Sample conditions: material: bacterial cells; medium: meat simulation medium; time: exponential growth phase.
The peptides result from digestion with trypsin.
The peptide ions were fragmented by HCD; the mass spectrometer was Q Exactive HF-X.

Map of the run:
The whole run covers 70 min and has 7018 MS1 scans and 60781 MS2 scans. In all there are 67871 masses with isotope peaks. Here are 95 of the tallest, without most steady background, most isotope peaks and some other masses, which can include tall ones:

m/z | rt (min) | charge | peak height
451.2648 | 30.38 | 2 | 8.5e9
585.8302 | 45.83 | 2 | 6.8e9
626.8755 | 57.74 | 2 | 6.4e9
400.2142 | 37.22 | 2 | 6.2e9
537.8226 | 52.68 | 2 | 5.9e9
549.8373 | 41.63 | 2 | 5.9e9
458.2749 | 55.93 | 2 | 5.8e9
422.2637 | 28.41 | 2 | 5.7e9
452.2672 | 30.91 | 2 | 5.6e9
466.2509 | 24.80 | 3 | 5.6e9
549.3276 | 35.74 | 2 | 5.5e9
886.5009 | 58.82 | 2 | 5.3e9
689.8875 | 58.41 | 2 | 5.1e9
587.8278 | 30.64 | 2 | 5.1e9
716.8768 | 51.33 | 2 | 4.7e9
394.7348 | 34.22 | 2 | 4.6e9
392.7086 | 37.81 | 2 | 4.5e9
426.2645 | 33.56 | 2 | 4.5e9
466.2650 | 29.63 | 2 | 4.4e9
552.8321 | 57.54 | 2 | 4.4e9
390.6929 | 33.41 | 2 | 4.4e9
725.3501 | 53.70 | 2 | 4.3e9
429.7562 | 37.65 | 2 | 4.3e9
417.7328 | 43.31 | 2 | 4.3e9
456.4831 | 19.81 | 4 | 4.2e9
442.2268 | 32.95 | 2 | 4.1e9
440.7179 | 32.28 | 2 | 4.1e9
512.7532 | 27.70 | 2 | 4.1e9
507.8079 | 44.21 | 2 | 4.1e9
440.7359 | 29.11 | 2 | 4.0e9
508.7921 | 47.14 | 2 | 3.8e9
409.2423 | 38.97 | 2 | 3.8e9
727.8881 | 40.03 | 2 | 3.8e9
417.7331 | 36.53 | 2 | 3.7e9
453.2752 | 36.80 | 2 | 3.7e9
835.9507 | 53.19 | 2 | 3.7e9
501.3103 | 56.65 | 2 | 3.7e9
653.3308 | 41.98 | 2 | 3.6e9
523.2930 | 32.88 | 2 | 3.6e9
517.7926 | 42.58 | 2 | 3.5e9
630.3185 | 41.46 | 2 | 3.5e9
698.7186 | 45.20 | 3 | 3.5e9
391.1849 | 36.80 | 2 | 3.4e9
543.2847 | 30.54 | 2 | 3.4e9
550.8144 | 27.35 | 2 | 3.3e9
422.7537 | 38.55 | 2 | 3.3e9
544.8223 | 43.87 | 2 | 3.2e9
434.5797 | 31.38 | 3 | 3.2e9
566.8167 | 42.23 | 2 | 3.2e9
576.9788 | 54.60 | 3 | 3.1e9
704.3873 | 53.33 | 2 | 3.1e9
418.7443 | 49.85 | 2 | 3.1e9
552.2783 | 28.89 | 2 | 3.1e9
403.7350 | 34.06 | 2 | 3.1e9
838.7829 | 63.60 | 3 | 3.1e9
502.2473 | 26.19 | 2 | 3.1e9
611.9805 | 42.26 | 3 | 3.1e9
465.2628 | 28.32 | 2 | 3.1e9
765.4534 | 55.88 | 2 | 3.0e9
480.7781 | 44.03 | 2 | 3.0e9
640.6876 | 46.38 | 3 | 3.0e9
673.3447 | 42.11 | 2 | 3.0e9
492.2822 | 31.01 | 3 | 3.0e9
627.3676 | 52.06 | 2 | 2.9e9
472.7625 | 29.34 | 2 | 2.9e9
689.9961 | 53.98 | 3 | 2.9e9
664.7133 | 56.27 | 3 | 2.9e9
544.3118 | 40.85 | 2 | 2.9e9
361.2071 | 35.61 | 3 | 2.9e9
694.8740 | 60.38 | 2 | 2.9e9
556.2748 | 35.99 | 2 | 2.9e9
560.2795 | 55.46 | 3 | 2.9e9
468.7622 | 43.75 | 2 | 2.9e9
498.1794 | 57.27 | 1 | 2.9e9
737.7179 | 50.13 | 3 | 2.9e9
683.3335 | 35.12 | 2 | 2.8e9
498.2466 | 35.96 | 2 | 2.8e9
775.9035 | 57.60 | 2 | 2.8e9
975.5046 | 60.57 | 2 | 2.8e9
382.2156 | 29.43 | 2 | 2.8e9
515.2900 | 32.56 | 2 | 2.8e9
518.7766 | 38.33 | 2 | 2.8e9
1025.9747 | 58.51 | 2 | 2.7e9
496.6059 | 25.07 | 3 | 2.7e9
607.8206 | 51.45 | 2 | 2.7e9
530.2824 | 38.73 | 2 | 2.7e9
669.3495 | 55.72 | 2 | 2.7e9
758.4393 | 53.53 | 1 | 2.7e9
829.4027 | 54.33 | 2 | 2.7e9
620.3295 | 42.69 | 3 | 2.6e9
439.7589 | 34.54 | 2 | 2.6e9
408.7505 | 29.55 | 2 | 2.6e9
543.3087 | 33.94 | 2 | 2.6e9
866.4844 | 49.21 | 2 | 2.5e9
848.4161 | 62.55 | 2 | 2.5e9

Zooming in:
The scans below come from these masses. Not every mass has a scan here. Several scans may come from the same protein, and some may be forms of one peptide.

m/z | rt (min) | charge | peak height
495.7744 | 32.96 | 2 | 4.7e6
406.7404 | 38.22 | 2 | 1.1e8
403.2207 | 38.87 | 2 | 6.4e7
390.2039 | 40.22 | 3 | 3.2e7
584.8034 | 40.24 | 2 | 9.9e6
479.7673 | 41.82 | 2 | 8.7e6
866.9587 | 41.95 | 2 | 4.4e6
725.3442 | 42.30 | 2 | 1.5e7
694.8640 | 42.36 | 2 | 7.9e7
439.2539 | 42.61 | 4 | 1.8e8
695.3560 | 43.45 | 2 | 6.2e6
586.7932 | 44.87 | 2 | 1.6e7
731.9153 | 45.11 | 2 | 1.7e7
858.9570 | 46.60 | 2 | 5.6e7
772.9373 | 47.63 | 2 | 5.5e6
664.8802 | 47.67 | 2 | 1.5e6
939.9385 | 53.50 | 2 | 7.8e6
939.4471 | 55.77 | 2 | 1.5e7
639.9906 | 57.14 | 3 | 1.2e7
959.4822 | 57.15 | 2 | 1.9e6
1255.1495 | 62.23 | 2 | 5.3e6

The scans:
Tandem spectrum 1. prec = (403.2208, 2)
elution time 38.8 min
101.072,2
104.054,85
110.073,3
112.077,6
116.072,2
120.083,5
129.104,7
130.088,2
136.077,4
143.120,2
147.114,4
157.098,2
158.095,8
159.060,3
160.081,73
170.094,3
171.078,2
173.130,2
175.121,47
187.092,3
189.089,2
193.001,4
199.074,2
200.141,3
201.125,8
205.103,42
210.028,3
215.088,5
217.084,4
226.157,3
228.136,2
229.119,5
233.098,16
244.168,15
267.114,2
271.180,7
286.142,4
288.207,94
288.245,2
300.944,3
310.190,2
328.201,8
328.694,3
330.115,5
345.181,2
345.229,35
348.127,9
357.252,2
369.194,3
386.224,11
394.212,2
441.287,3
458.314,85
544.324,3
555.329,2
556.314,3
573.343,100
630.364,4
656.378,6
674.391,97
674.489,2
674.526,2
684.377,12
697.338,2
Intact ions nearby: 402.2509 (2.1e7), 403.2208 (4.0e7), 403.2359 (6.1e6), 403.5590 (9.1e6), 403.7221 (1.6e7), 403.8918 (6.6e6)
Fragment annotation:
175.121  y1+ +R
288.207  y2+ +I
345.229  y3+ +G
458.314  y4+ +L
573.343  y5+ +D
674.391  y6+ +T
233.098  b2+ +MT
348.127  b3+ +D
158.095  y1-NH3+
271.180  y2-NH3+
328.201  y3-NH3+
441.287  y4-NH3+
555.329  y5-H2O+
556.314  y5-NH3+
656.378  y6-H2O+
328.694  y6-H2O++
215.088  b2-H2O+
330.115  b3-H2O+
205.103  a2+
394.212  prec-H2O++
189.089  int. TD-CO
199.074  int. TD-H2O
201.125  int. DL-CO
217.084  int. TD
229.119  int. DL
286.142  int. DLG
104.054  immonium M
Best candidate: MTDLGIR [0.99]
Protein: ABC transporter permease/substrate binding protein (KIJ07_03280, A0ABS7V255)

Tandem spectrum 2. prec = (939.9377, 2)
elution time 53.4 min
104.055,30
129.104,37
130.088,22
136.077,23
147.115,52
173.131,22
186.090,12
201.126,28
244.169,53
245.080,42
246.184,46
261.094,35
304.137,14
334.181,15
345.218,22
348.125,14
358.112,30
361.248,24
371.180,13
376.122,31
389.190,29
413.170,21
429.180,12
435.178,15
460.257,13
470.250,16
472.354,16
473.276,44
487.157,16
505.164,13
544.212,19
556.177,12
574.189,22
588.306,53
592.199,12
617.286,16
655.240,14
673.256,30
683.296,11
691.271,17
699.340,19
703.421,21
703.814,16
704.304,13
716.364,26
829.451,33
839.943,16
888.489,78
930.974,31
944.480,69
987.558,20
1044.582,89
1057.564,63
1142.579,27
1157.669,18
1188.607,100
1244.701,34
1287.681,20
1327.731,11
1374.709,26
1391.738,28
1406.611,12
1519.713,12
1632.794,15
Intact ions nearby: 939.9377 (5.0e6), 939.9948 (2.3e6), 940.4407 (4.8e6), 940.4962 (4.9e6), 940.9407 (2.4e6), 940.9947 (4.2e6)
Fragment annotation:
147.115  y1+ +K
244.169  y2+ +P
345.218  y3+ +T
473.276  y5+ +GA
588.306  y6+ +N(+0.98)
716.364  y7+ +Q
829.451  y8+ +I
944.480  y9+ +D
1057.564  y10+ +L
1188.607  y11+ +M
1287.681  y12+ +V
1374.709  y13+ +S
245.080  b2+ +ED
376.122  b3+ +M
505.164  b4+ +E
592.199  b5+ +S
691.271  b6+ +V
1406.611  b12+
129.104  y1-H2O+
130.088  y1-NH3+
699.340  y7-NH3+
358.112  b3-H2O+
487.157  b4-H2O+
574.189  b5-H2O+
673.256  b6-H2O+
348.125  a3+
261.094  int. ME
104.055  immonium M
Best candidate: EDMESVMLDIQN(+0.98)GATPK [0.99]
Protein: ABC transporter permease/substrate binding protein (KIJ07_03280, A0ABS7V255)

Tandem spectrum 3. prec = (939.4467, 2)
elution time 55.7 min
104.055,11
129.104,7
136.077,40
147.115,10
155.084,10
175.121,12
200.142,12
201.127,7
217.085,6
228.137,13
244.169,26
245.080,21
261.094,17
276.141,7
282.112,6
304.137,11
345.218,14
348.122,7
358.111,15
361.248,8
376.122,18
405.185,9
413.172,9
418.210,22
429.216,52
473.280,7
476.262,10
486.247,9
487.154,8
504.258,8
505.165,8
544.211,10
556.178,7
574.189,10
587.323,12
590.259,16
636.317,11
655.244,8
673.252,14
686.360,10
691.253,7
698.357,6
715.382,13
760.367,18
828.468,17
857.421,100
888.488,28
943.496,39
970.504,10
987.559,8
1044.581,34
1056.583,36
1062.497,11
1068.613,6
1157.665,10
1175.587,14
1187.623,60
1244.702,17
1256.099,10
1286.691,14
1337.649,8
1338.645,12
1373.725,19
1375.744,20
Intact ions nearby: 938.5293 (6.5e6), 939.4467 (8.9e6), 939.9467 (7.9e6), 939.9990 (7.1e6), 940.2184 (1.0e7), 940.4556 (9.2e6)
Against scan 2, the neutral mass is about 0.98 Da lighter. Recurring here: scan 2's b2+, b3+, b4+, y1+, y2+, y3+ and y5+. Moved by the same mass: scan 2's y6+ to 587.323, y7+ to 715.382, y8+ to 828.468, y9+ to 943.496, y10+ to 1056.583.
Fragment annotation:
147.115  y1+ +K
244.169  y2+ +P
345.218  y3+ +T
473.280  y5+ +GA
587.323  y6+ +N
715.382  y7+ +Q
828.468  y8+ +I
943.496  y9+ +D
1056.583  y10+ +L
1187.623  y11+ +M
1286.691  y12+ +V
1373.725  y13+ +S
245.080  b2+ +ED
376.122  b3+ +M
505.165  b4+ +E
129.104  y1-H2O+
698.357  y7-NH3+
358.111  b3-H2O+
487.154  b4-H2O+
574.189  b5-H2O+
673.252  b6-H2O+
217.085  a2+
104.055  immonium M
Best candidate: EDMESVMLDIQNGATPK [0.99]
Protein: ABC transporter permease/substrate binding protein (KIJ07_03280, A0ABS7V255)
Probable co-eluting peptide: AVQEAHPDVDIYTGSLDDGLDKNGYIIPGLGDAGDR [z=4] - y1+ 175.121, y4+ 418.210, y6+ 590.259, b6+ 636.317, y8+ 760.367, y9+ 857.421, y10+ 970.504, b10+ 1062.497, b11+ 1175.587, b12+ 1338.645

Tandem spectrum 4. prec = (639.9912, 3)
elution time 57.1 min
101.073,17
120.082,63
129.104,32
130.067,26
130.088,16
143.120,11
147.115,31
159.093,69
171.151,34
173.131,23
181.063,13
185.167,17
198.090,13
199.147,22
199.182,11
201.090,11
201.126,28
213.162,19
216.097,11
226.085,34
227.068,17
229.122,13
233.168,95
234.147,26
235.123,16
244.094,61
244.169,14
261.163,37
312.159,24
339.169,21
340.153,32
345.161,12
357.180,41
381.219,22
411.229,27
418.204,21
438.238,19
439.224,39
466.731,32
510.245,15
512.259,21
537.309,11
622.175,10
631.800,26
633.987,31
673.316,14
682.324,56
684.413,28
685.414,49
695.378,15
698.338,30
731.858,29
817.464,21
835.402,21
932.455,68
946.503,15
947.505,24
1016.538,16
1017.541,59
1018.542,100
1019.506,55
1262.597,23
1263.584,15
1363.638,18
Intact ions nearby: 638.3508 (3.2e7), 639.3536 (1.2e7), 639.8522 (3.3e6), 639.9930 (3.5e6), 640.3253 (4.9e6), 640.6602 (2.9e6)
Fragment annotation:
147.115  y1+ +K
234.147  y2+ +S
381.219  y3+ +F
512.259  y4+ +M
698.338  y5+ +W
835.402  y6+ +H
418.204  y6++
932.455  y7+ +P
466.731  y7++
510.245  y8++ +S
1262.597  y10+ +GW
631.800  y10++
1363.638  y11+ +T
682.324  y11++
731.858  y12++ +V
244.094  b2+ +QD
357.180  b3+ +I
129.104  y1-H2O+
130.088  y1-NH3+
673.316  y11-H2O++
226.085  b2-H2O+
227.068  b2-NH3+
339.169  b3-H2O+
340.153  b3-NH3+
438.238  b4-H2O+
439.224  b4-NH3+
537.309  b5-H2O+
695.378  b7-H2O+
101.073  a1+
216.097  a2+
633.987  prec-H2O+++
171.151  int. VV-CO
173.131  int. VT-CO
185.167  int. IV-CO
199.147  int. VV
201.126  int. VT
213.162  int. IV
229.122  int. DI
235.123  int. PH
345.161  int. TGW
120.082  immonium F
159.093  immonium W
Best candidate: QDIVVTGWSPHWMFSK [0.99]
Protein: ABC transporter permease/substrate binding protein (KIJ07_03280, A0ABS7V255)

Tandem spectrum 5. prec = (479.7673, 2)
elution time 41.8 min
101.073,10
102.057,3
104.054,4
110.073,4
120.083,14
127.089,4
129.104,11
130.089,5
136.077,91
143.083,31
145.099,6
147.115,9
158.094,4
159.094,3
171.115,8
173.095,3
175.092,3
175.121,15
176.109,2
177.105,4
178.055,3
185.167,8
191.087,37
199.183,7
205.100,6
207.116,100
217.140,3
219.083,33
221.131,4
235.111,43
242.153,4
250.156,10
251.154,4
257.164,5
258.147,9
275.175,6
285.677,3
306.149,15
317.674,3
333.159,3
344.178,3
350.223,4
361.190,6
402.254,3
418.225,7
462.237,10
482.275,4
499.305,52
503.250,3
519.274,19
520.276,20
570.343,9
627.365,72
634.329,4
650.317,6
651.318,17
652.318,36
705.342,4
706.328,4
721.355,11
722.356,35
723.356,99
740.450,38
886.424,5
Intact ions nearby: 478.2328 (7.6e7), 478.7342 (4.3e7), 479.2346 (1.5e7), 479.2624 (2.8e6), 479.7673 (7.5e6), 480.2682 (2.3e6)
Fragment annotation:
175.121  y1+ +R
402.254  y4+ +GLG
499.305  y5+ +P
250.156  y5++
570.343  y6+ +A
285.677  y6++
627.365  y7+ +G
740.450  y8+ +I
219.083  b2+ +SM
158.094  y1-NH3+
482.275  y5-NH3+
191.087  a2+
242.153  int. IGA
104.054  immonium M
Best candidate: SMIGAPGLGR [0.99]
Protein: ABC transporter permease/substrate binding protein (KIJ07_03280, A0ABS7V255)

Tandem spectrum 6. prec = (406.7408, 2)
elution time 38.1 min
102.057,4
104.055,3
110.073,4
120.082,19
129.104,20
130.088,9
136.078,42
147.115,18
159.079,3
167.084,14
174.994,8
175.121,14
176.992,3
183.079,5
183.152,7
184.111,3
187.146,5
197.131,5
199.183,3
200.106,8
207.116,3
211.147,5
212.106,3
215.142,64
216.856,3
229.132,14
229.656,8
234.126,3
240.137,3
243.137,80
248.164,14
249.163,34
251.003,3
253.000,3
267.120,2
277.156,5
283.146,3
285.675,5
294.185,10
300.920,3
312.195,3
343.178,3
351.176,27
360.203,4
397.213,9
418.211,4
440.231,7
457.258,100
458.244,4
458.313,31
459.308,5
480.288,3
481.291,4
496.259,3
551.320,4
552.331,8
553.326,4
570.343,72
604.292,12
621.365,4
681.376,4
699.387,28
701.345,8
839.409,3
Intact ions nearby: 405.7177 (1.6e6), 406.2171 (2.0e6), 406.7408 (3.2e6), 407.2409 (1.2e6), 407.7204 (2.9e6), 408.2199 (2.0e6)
Fragment annotation:
175.121  y1+ +R
360.203  y3+ +NA
457.258  y4+ +P
229.132  y4++
570.343  y5+ +L
285.675  y5++
699.387  y6+ +E
243.137  b2+ +LE
343.178  y3-NH3+
440.231  y4-NH3+
681.376  y6-H2O+
215.142  a2+
183.152  int. LP-CO
184.111  int. PN-CO
211.147  int. LP
212.106  int. PN
283.146  int. PNA
102.057  immonium E
Best candidate: LELPNAR [0.99]
Protein: ABC transporter permease/substrate binding protein (KIJ07_03280, A0ABS7V255)

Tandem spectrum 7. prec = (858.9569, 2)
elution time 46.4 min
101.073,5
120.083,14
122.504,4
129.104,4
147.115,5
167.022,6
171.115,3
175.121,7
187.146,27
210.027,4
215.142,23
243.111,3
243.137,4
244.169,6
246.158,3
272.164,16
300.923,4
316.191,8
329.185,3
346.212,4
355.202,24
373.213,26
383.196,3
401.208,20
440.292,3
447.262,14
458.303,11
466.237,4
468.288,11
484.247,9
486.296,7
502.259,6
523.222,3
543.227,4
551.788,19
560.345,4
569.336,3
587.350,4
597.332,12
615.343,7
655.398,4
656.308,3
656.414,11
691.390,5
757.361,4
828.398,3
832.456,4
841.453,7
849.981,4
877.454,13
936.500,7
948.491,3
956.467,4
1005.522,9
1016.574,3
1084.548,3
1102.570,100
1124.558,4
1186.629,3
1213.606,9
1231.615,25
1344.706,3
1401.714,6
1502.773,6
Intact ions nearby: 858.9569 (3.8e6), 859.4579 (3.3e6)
Fragment annotation:
147.115  y1+ +K
346.212  y3+ +AQ
447.262  y4+ +T
560.345  y5+ +I
691.390  y6+ +M
877.454  y8+ +GE
948.491  y9+ +A
1005.522  y10+ +G
1102.570  y11+ +P
551.788  y11++
1231.615  y12+ +E
1344.706  y13+ +I
1401.714  y14+ +G
1502.773  y15+ +T
215.142  b2+ +TI
316.191  b3+ +T
373.213  b4+ +G
486.296  b5+ +I
615.343  b6+ +E
129.104  y1-H2O+
329.185  y3-NH3+
466.237  y9-NH3++
1084.548  y11-H2O+
1213.606  y12-H2O+
355.202  b4-H2O+
468.288  b5-H2O+
597.332  b6-H2O+
187.146  a2+
458.303  a5+
587.350  a6+
171.115  int. GI
243.137  int. IE
272.164  int. ITG
401.208  int. TGIE
543.227  int. PGAGEM
101.073  immonium Q
Best candidate: TITGIEPGAGEMITAQK [0.99]
Protein: ABC transporter permease/substrate binding protein (KIJ07_03280, A0ABS7V255)

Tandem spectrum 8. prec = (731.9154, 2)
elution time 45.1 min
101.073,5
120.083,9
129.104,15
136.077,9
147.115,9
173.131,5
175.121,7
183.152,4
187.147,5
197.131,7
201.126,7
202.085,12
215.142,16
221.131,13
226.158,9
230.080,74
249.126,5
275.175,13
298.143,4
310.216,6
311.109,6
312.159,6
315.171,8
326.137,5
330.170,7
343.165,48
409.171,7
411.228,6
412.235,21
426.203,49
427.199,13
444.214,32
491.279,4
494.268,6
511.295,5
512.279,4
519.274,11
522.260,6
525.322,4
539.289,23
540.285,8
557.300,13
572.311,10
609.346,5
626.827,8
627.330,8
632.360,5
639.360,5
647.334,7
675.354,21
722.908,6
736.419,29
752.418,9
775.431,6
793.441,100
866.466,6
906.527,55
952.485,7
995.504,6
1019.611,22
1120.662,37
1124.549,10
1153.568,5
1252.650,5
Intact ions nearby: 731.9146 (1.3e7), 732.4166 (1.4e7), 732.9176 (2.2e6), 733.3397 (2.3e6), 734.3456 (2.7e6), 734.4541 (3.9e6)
Fragment annotation:
147.115  y1+ +K
275.175  y3+ +GA
412.235  y4+ +H
525.322  y5+ +L
639.360  y6+ +N
736.419  y7+ +P
793.441  y8+ +G
906.527  y9+ +L
1019.611  y10+ +L
1120.662  y11+ +T
230.080  b2+ +ND
343.165  b3+ +I
444.214  b4+ +T
557.300  b5+ +L
129.104  y1-H2O+
201.126  y2-NH3+
326.137  b3-NH3+
426.203  b4-H2O+
539.289  b5-H2O+
202.085  a2+
315.171  a3+
722.908  prec-H2O++
187.147  int. IT-CO
197.131  int. IT-H2O
215.142  int. IT
312.159  int. DIT-H2O
330.170  int. DIT
519.274  int. PNLHG
Best candidate: NDITLLGPNLHGAK [0.99]
Protein: ABC transporter permease/substrate binding protein (KIJ07_03280, A0ABS7V255)
Probable co-eluting peptide: LPKEENPFLGYR [z=2] - y1+ 175.121, y6+ 752.418, y7+ 866.466, y8+ 995.504, y9+ 1124.549, y10+ 1252.650

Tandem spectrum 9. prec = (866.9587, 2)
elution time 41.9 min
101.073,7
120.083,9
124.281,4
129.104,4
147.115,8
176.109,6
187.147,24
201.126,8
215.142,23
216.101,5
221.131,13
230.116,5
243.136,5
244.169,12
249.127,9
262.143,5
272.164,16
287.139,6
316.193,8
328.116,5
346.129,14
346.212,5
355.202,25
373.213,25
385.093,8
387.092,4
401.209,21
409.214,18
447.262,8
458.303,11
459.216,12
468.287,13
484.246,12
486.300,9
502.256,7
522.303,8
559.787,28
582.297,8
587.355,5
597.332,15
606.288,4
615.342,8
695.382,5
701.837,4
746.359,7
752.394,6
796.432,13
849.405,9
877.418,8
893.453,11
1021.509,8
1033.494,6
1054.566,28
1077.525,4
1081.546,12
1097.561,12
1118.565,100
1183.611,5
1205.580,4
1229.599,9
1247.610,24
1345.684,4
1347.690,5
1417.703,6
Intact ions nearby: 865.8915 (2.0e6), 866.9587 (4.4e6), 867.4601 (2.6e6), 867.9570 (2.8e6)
Compared with scan 7, this peptide measures about 16.00 Da heavier. Shared peaks include that scan's b2+, b3+, b4+, b5+, b6+, y1+, y3+ and y4+. Moved by the same mass, divided by the ion's charge: that scan's y8+ to 893.453, y10+ to 1021.509, y11+ to 1118.565, y11++ to 559.787, y12+ to 1247.610.
Fragment annotation:
147.115  y1+ +K
346.212  y3+ +AQ
447.262  y4+ +T
893.453  y8+
1021.509  y10+ +GA
1118.565  y11+ +P
559.787  y11++
1247.610  y12+ +E
215.142  b2+ +TI
316.193  b3+ +T
373.213  b4+ +G
486.300  b5+ +I
615.342  b6+ +E
129.104  y1-H2O+
502.256  y10-H2O++
1054.566  y11-CH4SO+
1183.611  y12-CH4SO+
1229.599  y12-H2O+
355.202  b4-H2O+
468.287  b5-H2O+
597.332  b6-H2O+
187.147  a2+
458.303  a5+
243.136  int. IE
272.164  int. ITG
401.209  int. TGIE
101.073  immonium Q
Best candidate: TITGIEPGAGEM(+15.99)ITAQK [0.99]
Protein: ABC transporter permease/substrate binding protein (KIJ07_03280, A0ABS7V255)

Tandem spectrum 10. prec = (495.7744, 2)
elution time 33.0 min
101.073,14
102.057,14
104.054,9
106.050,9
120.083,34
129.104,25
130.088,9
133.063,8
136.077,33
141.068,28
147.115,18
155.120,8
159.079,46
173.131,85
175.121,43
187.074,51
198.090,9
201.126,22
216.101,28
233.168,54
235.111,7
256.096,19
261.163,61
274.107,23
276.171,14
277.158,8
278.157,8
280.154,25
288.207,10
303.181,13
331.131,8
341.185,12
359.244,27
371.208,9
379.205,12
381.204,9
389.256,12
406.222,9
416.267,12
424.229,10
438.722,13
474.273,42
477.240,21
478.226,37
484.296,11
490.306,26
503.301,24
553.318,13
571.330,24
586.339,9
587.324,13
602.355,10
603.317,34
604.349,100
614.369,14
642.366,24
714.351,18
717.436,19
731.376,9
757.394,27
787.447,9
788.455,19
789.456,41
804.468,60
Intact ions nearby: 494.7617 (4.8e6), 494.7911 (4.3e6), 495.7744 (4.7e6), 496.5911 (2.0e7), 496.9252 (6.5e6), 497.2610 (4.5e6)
Fragment annotation:
175.121  y1+ +R
276.171  y2+ +T
389.256  y3+ +I
490.306  y4+ +T
604.349  y5+ +N
717.436  y6+ +I
804.468  y7+ +S
187.074  b2+ +GE
274.107  b3+ +S
586.339  y5-H2O+
587.324  y5-NH3+
787.447  y7-NH3+
256.096  b3-H2O+
159.079  a2+
102.057  immonium E
Best candidate: GESINTITR [0.90]
Protein: ABC transporter permease/substrate binding protein (KIJ07_03280, A0ABS7V255)
Probable co-eluting peptide: VRDLSADQEDAIR [z=3] - y2+ 288.207, y3+ 359.244, b3+ 371.208, y4+ 474.273, b4+ 484.296, b5+ 571.330, y5+ 603.317, b6+ 642.366, y6+ 731.376, b7+ 757.394

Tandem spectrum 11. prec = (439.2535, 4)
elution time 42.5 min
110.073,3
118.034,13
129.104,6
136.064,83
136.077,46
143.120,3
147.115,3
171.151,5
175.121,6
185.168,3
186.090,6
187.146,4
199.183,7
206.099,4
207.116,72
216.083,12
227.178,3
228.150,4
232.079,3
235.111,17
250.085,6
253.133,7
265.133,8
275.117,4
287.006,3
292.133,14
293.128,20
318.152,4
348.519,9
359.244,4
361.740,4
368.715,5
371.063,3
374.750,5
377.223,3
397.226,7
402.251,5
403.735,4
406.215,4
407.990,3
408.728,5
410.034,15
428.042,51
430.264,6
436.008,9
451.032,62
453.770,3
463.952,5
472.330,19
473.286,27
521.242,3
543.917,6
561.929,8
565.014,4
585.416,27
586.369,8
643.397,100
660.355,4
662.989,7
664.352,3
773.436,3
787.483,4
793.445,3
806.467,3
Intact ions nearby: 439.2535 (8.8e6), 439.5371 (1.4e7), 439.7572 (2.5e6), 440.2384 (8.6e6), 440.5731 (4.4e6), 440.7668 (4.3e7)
Against scan 8, this peptide measures about 291.17 Da heavier. Recurring here: scan 8's y1+ and y8+. Shifted by that mass: scan 8's b2+ to 521.242 (b4+ here).
Fragment annotation:
147.115  y1+ +K
368.715  y7++
793.445  y8+ +G
397.226  y8++
453.770  y9++ +L
406.215  b3+ +YKN
521.242  b4+ +D
129.104  y1-H2O+
110.073  immonium H
136.077  immonium Y
Best candidate: YKNDITLLGPNLHGAK [0.90]
Protein: ABC transporter permease/substrate binding protein (KIJ07_03280, A0ABS7V255)

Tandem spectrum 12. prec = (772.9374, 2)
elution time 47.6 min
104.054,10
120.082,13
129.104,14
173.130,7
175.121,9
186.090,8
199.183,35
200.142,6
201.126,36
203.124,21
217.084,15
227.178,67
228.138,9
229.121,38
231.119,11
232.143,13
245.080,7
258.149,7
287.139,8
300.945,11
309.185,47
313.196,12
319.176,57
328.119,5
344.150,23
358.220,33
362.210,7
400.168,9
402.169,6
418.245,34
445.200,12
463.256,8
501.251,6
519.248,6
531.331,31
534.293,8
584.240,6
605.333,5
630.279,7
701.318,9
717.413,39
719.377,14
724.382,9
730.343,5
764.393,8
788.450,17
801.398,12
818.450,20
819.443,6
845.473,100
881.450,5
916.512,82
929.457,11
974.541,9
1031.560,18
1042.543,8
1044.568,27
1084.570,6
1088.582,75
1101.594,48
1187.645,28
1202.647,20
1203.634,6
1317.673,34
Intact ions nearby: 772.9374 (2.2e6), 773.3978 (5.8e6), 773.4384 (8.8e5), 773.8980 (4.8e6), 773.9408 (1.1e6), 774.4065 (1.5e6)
Fragment annotation:
362.210  y3+ +SQK
463.256  y4+ +T
534.293  y5+ +A
605.333  y6+ +A
719.377  y7+ +N
818.450  y8+ +V
974.541  y10+ +GV
1031.560  y11+ +G
1088.582  y12+ +G
1187.645  y13+ +V
227.178  b2+ +LI
358.220  b3+ +M
129.104  y1-H2O+
258.149  y2-NH3+
199.183  a2+
104.054  immonium M
Best candidate: LIMVGGGVVNAATSQK [0.99]
Protein: ABC transporter permease/substrate binding protein (KIJ07_03280, A0ABS7V255)

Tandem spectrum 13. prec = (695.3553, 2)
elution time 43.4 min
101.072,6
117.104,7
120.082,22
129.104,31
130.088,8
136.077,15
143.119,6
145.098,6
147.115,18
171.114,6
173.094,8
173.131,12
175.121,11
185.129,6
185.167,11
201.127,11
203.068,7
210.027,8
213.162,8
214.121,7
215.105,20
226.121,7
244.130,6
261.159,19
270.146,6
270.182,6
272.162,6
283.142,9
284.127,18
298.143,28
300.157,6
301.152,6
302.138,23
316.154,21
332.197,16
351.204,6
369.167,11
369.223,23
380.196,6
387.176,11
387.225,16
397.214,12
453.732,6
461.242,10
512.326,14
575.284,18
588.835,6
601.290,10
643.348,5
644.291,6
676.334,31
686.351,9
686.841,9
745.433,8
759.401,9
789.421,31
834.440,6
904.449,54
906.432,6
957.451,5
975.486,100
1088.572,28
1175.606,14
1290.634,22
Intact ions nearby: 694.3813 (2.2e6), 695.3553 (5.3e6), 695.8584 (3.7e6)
Fragment annotation:
147.115  y1+ +K
261.159  y2+ +N
332.197  y3+ +A
461.242  y4+ +E
575.284  y5+ +N
676.334  y6+ +T
789.421  y7+ +L
904.449  y8+ +D
975.486  y9+ +A
1088.572  y10+ +I
1175.606  y11+ +S
1290.634  y12+ +N(+0.98)
215.105  b2+ +VN(+0.98)
302.138  b3+ +S
601.290  b6+ +IAD
129.104  y1-H2O+
130.088  y1-NH3+
244.130  y2-NH3+
284.127  b3-H2O+
397.214  b4-H2O+
686.351  prec-H2O++
686.841  prec-NH3++
173.131  int. SI-CO
185.129  int. IA
201.127  int. SI
203.068  int. N(+0.98)S
272.162  int. SIA
298.143  int. N(+0.98)SI-H2O
300.157  int. IAD
316.154  int. N(+0.98)SI
Best candidate: VN(+0.98)SIADLTNEANK [0.99]
Protein: ABC transporter permease/substrate binding protein (KIJ07_03280, A0ABS7V255)

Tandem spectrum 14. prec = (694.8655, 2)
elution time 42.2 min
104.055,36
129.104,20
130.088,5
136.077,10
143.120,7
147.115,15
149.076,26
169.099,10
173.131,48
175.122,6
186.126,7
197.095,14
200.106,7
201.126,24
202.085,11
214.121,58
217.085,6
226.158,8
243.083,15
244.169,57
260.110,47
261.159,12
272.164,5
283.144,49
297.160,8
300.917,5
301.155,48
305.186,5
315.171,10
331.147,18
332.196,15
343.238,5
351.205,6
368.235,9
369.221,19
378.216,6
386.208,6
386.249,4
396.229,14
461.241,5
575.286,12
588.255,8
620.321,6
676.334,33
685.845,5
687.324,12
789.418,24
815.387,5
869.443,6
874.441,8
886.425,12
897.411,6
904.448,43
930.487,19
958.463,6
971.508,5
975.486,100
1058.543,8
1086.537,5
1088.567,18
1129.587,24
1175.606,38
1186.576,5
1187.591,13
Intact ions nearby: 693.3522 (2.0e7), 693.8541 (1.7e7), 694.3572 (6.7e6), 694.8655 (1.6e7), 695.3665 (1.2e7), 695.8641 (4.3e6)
Against scan 13, the neutral mass is about 0.98 Da lighter. Shared peaks include that scan's y4+, y5+, y6+, y7+, y8+, y9+, y10+ and y11+. Shifted by that mass: scan 13's b2+ to 214.121, b3+ to 301.155.
Fragment annotation:
147.115  y1+ +K
261.159  y2+ +N
332.196  y3+ +A
461.241  y4+ +E
575.286  y5+ +N
676.334  y6+ +T
789.418  y7+ +L
904.448  y8+ +D
975.486  y9+ +A
1088.567  y10+ +I
1175.606  y11+ +S
214.121  b2+ +VN
301.155  b3+ +S
129.104  y1-H2O+
130.088  y1-NH3+
315.171  y3-NH3+
386.208  y7-H2O++
958.463  y9-NH3+
197.095  b2-NH3+
283.144  b3-H2O+
396.229  b4-H2O+
186.126  a2+
173.131  int. SI-CO
201.126  int. SI
202.085  int. NS
272.164  int. SIA
Best candidate: VNSIADLTNEANK [0.99]
Protein: ABC transporter permease/substrate binding protein (KIJ07_03280, A0ABS7V255)

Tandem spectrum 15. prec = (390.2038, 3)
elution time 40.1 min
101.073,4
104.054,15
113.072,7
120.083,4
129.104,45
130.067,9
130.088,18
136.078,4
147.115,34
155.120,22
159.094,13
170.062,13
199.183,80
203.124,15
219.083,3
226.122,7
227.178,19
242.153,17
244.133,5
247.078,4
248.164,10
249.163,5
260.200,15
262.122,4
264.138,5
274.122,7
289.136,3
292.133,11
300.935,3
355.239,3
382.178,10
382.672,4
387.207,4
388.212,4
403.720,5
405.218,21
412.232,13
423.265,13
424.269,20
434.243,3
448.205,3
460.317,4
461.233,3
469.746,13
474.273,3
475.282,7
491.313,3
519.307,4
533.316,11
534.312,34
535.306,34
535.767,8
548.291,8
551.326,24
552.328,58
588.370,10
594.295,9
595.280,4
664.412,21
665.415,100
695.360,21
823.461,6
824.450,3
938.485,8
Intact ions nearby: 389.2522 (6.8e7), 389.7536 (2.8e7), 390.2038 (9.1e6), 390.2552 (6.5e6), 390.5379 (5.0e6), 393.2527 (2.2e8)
Fragment annotation:
147.115  y1+ +K
248.164  y2+ +T
434.243  y3+ +W
548.291  y4+ +N
695.360  y5+ +F
823.461  y6+ +K
412.232  y6++
938.485  y7+ +D
469.746  y7++
129.104  y1-H2O+
130.088  y1-NH3+
403.720  y6-NH3++
461.233  y7-NH3++
203.124  a2+
448.205  int. FNW
104.054  immonium M
120.083  immonium F
159.094  immonium W
Best candidate: VMDKFNWTK [0.99]
Protein: ABC transporter permease/substrate binding protein (KIJ07_03280, A0ABS7V255)

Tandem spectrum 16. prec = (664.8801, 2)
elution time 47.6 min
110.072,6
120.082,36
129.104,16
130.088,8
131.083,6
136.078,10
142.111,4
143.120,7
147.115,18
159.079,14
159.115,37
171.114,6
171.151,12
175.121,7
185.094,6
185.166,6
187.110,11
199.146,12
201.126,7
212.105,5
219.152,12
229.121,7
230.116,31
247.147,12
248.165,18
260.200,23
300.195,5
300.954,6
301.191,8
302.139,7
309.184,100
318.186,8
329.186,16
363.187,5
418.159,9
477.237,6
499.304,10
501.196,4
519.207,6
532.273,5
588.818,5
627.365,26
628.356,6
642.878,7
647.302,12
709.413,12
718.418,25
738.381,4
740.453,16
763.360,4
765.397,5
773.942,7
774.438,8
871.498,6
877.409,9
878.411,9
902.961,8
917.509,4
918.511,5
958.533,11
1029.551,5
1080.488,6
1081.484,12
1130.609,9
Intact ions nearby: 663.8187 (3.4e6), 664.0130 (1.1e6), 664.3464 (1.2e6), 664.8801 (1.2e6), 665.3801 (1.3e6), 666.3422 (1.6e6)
Relative to scan 5, the neutral mass is about 370.23 Da heavier. The peaks in common include scan 5's y1+, y5+, y7+ and y8+.
Fragment annotation:
175.121  y1+ +R
499.304  y5+
627.365  y7+ +GA
740.453  y8+ +I
871.498  y9+ +M
958.533  y10+ +S
1029.551  y11+ +A
1130.609  y12+ +T
199.146  b2+ +VV
300.195  b3+ +T
171.151  a2+
Best candidate: VVTASMIGAPGLGR [0.99]
Protein: ABC transporter permease/substrate binding protein (KIJ07_03280, A0ABS7V255)

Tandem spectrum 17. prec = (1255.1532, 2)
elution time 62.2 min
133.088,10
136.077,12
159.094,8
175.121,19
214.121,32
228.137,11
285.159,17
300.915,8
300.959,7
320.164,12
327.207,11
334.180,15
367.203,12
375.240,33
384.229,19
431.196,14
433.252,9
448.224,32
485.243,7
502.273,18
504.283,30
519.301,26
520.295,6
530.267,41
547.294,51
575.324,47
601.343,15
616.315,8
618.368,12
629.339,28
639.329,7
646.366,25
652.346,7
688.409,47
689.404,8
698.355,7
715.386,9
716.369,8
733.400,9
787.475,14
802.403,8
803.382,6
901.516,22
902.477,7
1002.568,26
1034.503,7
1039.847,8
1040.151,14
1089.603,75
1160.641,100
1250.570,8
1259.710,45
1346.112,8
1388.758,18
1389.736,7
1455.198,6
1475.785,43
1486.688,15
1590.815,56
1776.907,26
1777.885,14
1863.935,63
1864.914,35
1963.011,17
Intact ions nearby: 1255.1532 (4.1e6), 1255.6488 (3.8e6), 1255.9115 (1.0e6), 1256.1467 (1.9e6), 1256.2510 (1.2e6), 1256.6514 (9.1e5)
Fragment annotation:
175.121  y1+ +R
375.240  y3+ +SL
504.283  y4+ +E
575.324  y5+ +A
688.409  y6+ +L
787.475  y7+ +V
901.516  y8+ +N
1002.568  y9+ +T
1089.603  y10+ +S
1160.641  y11+ +A
1259.710  y12+ +V
1388.758  y13+ +E
1475.785  y14+ +S
1590.815  y15+ +D
1776.907  y16+ +W
1863.935  y17+ +S
1963.011  y18+ +V
214.121  b2+ +VN
327.207  b3+ +L
384.229  b4+ +G
547.294  b5+ +Y
646.366  b6+ +V
733.400  b7+ +S
1034.503  b9+ +WD
1250.570  b11+ +SE
367.203  b4-NH3+
530.267  b5-NH3+
629.339  b6-NH3+
715.386  b7-H2O+
716.369  b7-NH3+
519.301  a5+
618.368  a6+
228.137  int. NL
285.159  int. NLG
320.164  int. GYV
334.180  int. LGY
433.252  int. LGYV
448.224  int. NLGY
136.077  immonium Y
159.094  immonium W
Best candidate: VNLGYVSWDSEVASTNVLAESLR [0.99]
Protein: ABC transporter permease/substrate binding protein (KIJ07_03280, A0ABS7V255)

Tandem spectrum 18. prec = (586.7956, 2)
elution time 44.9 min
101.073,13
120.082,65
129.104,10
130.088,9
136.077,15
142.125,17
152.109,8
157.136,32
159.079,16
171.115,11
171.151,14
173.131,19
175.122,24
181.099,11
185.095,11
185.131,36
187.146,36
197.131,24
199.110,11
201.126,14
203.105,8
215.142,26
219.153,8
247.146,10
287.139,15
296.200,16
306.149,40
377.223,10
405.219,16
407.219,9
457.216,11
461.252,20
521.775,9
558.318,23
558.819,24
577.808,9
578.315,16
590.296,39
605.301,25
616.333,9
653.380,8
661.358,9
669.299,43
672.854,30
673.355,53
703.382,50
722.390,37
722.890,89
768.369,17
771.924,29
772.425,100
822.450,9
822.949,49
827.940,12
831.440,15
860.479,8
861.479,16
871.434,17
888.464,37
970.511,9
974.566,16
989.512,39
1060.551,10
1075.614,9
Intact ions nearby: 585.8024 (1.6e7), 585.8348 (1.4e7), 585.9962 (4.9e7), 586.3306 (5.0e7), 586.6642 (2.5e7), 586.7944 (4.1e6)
Fragment annotation:
457.216  y3+ +YM(+15.99)K
669.299  y5+ +PD
768.369  y6+ +V
159.079  b2+ +TG
306.149  b3+ +F
405.219  b4+ +V
129.104  y1-H2O+
130.088  y1-NH3+
605.301  y5-CH4SO+
377.223  a4+
120.082  immonium F
136.077  immonium Y
Best candidate: TGFVVPDYM(+15.99)K [0.99]
Protein: ABC transporter permease/substrate binding protein (KIJ07_03280, A0ABS7V255)

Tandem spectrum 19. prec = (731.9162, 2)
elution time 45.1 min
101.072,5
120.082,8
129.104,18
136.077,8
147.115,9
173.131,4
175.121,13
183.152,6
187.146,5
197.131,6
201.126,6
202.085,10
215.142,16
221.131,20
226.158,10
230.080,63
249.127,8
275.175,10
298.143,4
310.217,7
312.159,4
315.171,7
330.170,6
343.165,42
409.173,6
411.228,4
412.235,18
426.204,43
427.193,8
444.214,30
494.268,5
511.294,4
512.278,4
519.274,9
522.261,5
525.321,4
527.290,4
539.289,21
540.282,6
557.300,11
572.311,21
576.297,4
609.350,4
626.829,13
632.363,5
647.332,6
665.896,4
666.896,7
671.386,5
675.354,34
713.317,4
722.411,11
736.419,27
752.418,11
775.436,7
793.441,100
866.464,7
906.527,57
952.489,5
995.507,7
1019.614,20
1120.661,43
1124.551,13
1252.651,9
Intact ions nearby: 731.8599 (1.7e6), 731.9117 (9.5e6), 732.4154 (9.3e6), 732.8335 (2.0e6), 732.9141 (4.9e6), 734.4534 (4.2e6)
The same precursor as scan 8 and at about the same time. Recurring here: that scan's y3+, y4+, y5+, y7+, y8+, y9+, y10+ and y11+.
Fragment annotation:
147.115  y1+ +K
275.175  y3+ +GA
412.235  y4+ +H
525.321  y5+ +L
736.419  y7+ +PN
793.441  y8+ +G
906.527  y9+ +L
1019.614  y10+ +L
1120.661  y11+ +T
230.080  b2+ +ND
343.165  b3+ +I
444.214  b4+ +T
557.300  b5+ +L
129.104  y1-H2O+
201.126  y2-NH3+
426.204  b4-H2O+
539.289  b5-H2O+
202.085  a2+
315.171  a3+
187.146  int. IT-CO
197.131  int. IT-H2O
215.142  int. IT
312.159  int. DIT-H2O
330.170  int. DIT
519.274  int. PNLHG
Best candidate: NDITLLGPNLHGAK [0.99]
Protein: ABC transporter permease/substrate binding protein (KIJ07_03280, A0ABS7V255)
Probable co-eluting peptide: LPKEENPFLGYR [z=2] - y1+ 175.121, y6+ 752.418, y7+ 866.464, y8+ 995.507, y9+ 1124.551, y10+ 1252.651

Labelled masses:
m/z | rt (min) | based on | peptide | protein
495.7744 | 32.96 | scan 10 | GESINTITR | ABC transporter permease/substrate binding protein (A0ABS7V255)
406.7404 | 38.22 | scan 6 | LELPNAR | ABC transporter permease/substrate binding protein (A0ABS7V255)
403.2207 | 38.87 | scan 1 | MTDLGIR | ABC transporter permease/substrate binding protein (A0ABS7V255)
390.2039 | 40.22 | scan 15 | VMDKFNWTK | ABC transporter permease/substrate binding protein (A0ABS7V255)
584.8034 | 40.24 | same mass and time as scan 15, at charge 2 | VMDKFNWTK | ABC transporter permease/substrate binding protein (A0ABS7V255)
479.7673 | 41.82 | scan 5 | SMIGAPGLGR | ABC transporter permease/substrate binding protein (A0ABS7V255)
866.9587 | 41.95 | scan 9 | TITGIEPGAGEM(+15.99)ITAQK | ABC transporter permease/substrate binding protein (A0ABS7V255)
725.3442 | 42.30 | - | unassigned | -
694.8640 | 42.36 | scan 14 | VNSIADLTNEANK | ABC transporter permease/substrate binding protein (A0ABS7V255)
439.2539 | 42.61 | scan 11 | YKNDITLLGPNLHGAK | ABC transporter permease/substrate binding protein (A0ABS7V255)
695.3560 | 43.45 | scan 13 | VN(+0.98)SIADLTNEANK | ABC transporter permease/substrate binding protein (A0ABS7V255)
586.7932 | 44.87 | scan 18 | TGFVVPDYM(+15.99)K | ABC transporter permease/substrate binding protein (A0ABS7V255)
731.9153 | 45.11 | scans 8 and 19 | NDITLLGPNLHGAK | ABC transporter permease/substrate binding protein (A0ABS7V255)
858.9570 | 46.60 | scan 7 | TITGIEPGAGEMITAQK | ABC transporter permease/substrate binding protein (A0ABS7V255)
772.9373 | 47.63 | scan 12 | LIMVGGGVVNAATSQK | ABC transporter permease/substrate binding protein (A0ABS7V255)
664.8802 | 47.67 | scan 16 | VVTASMIGAPGLGR | ABC transporter permease/substrate binding protein (A0ABS7V255)
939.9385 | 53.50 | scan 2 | EDMESVMLDIQN(+0.98)GATPK | ABC transporter permease/substrate binding protein (A0ABS7V255)
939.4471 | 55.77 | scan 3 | EDMESVMLDIQNGATPK | ABC transporter permease/substrate binding protein (A0ABS7V255)
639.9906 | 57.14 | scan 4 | QDIVVTGWSPHWMFSK | ABC transporter permease/substrate binding protein (A0ABS7V255)
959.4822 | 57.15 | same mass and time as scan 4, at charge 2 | QDIVVTGWSPHWMFSK | ABC transporter permease/substrate binding protein (A0ABS7V255)
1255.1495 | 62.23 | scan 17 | VNLGYVSWDSEVASTNVLAESLR | ABC transporter permease/substrate binding protein (A0ABS7V255)

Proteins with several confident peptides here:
- Scans 1, 2, 3, 4, 5, 6, 7, 8, 9, 10, 11, 12, 13, 14, 15, 16, 17, 18 and 19: 15 peptides of ABC transporter permease/substrate binding protein (KIJ07_03280, A0ABS7V255). These scans cover residues 172-178, 202-208, 226-239, 297-312, 318-340, 384-439, 472-487, 503-511 and 524-549 of its 568 residues.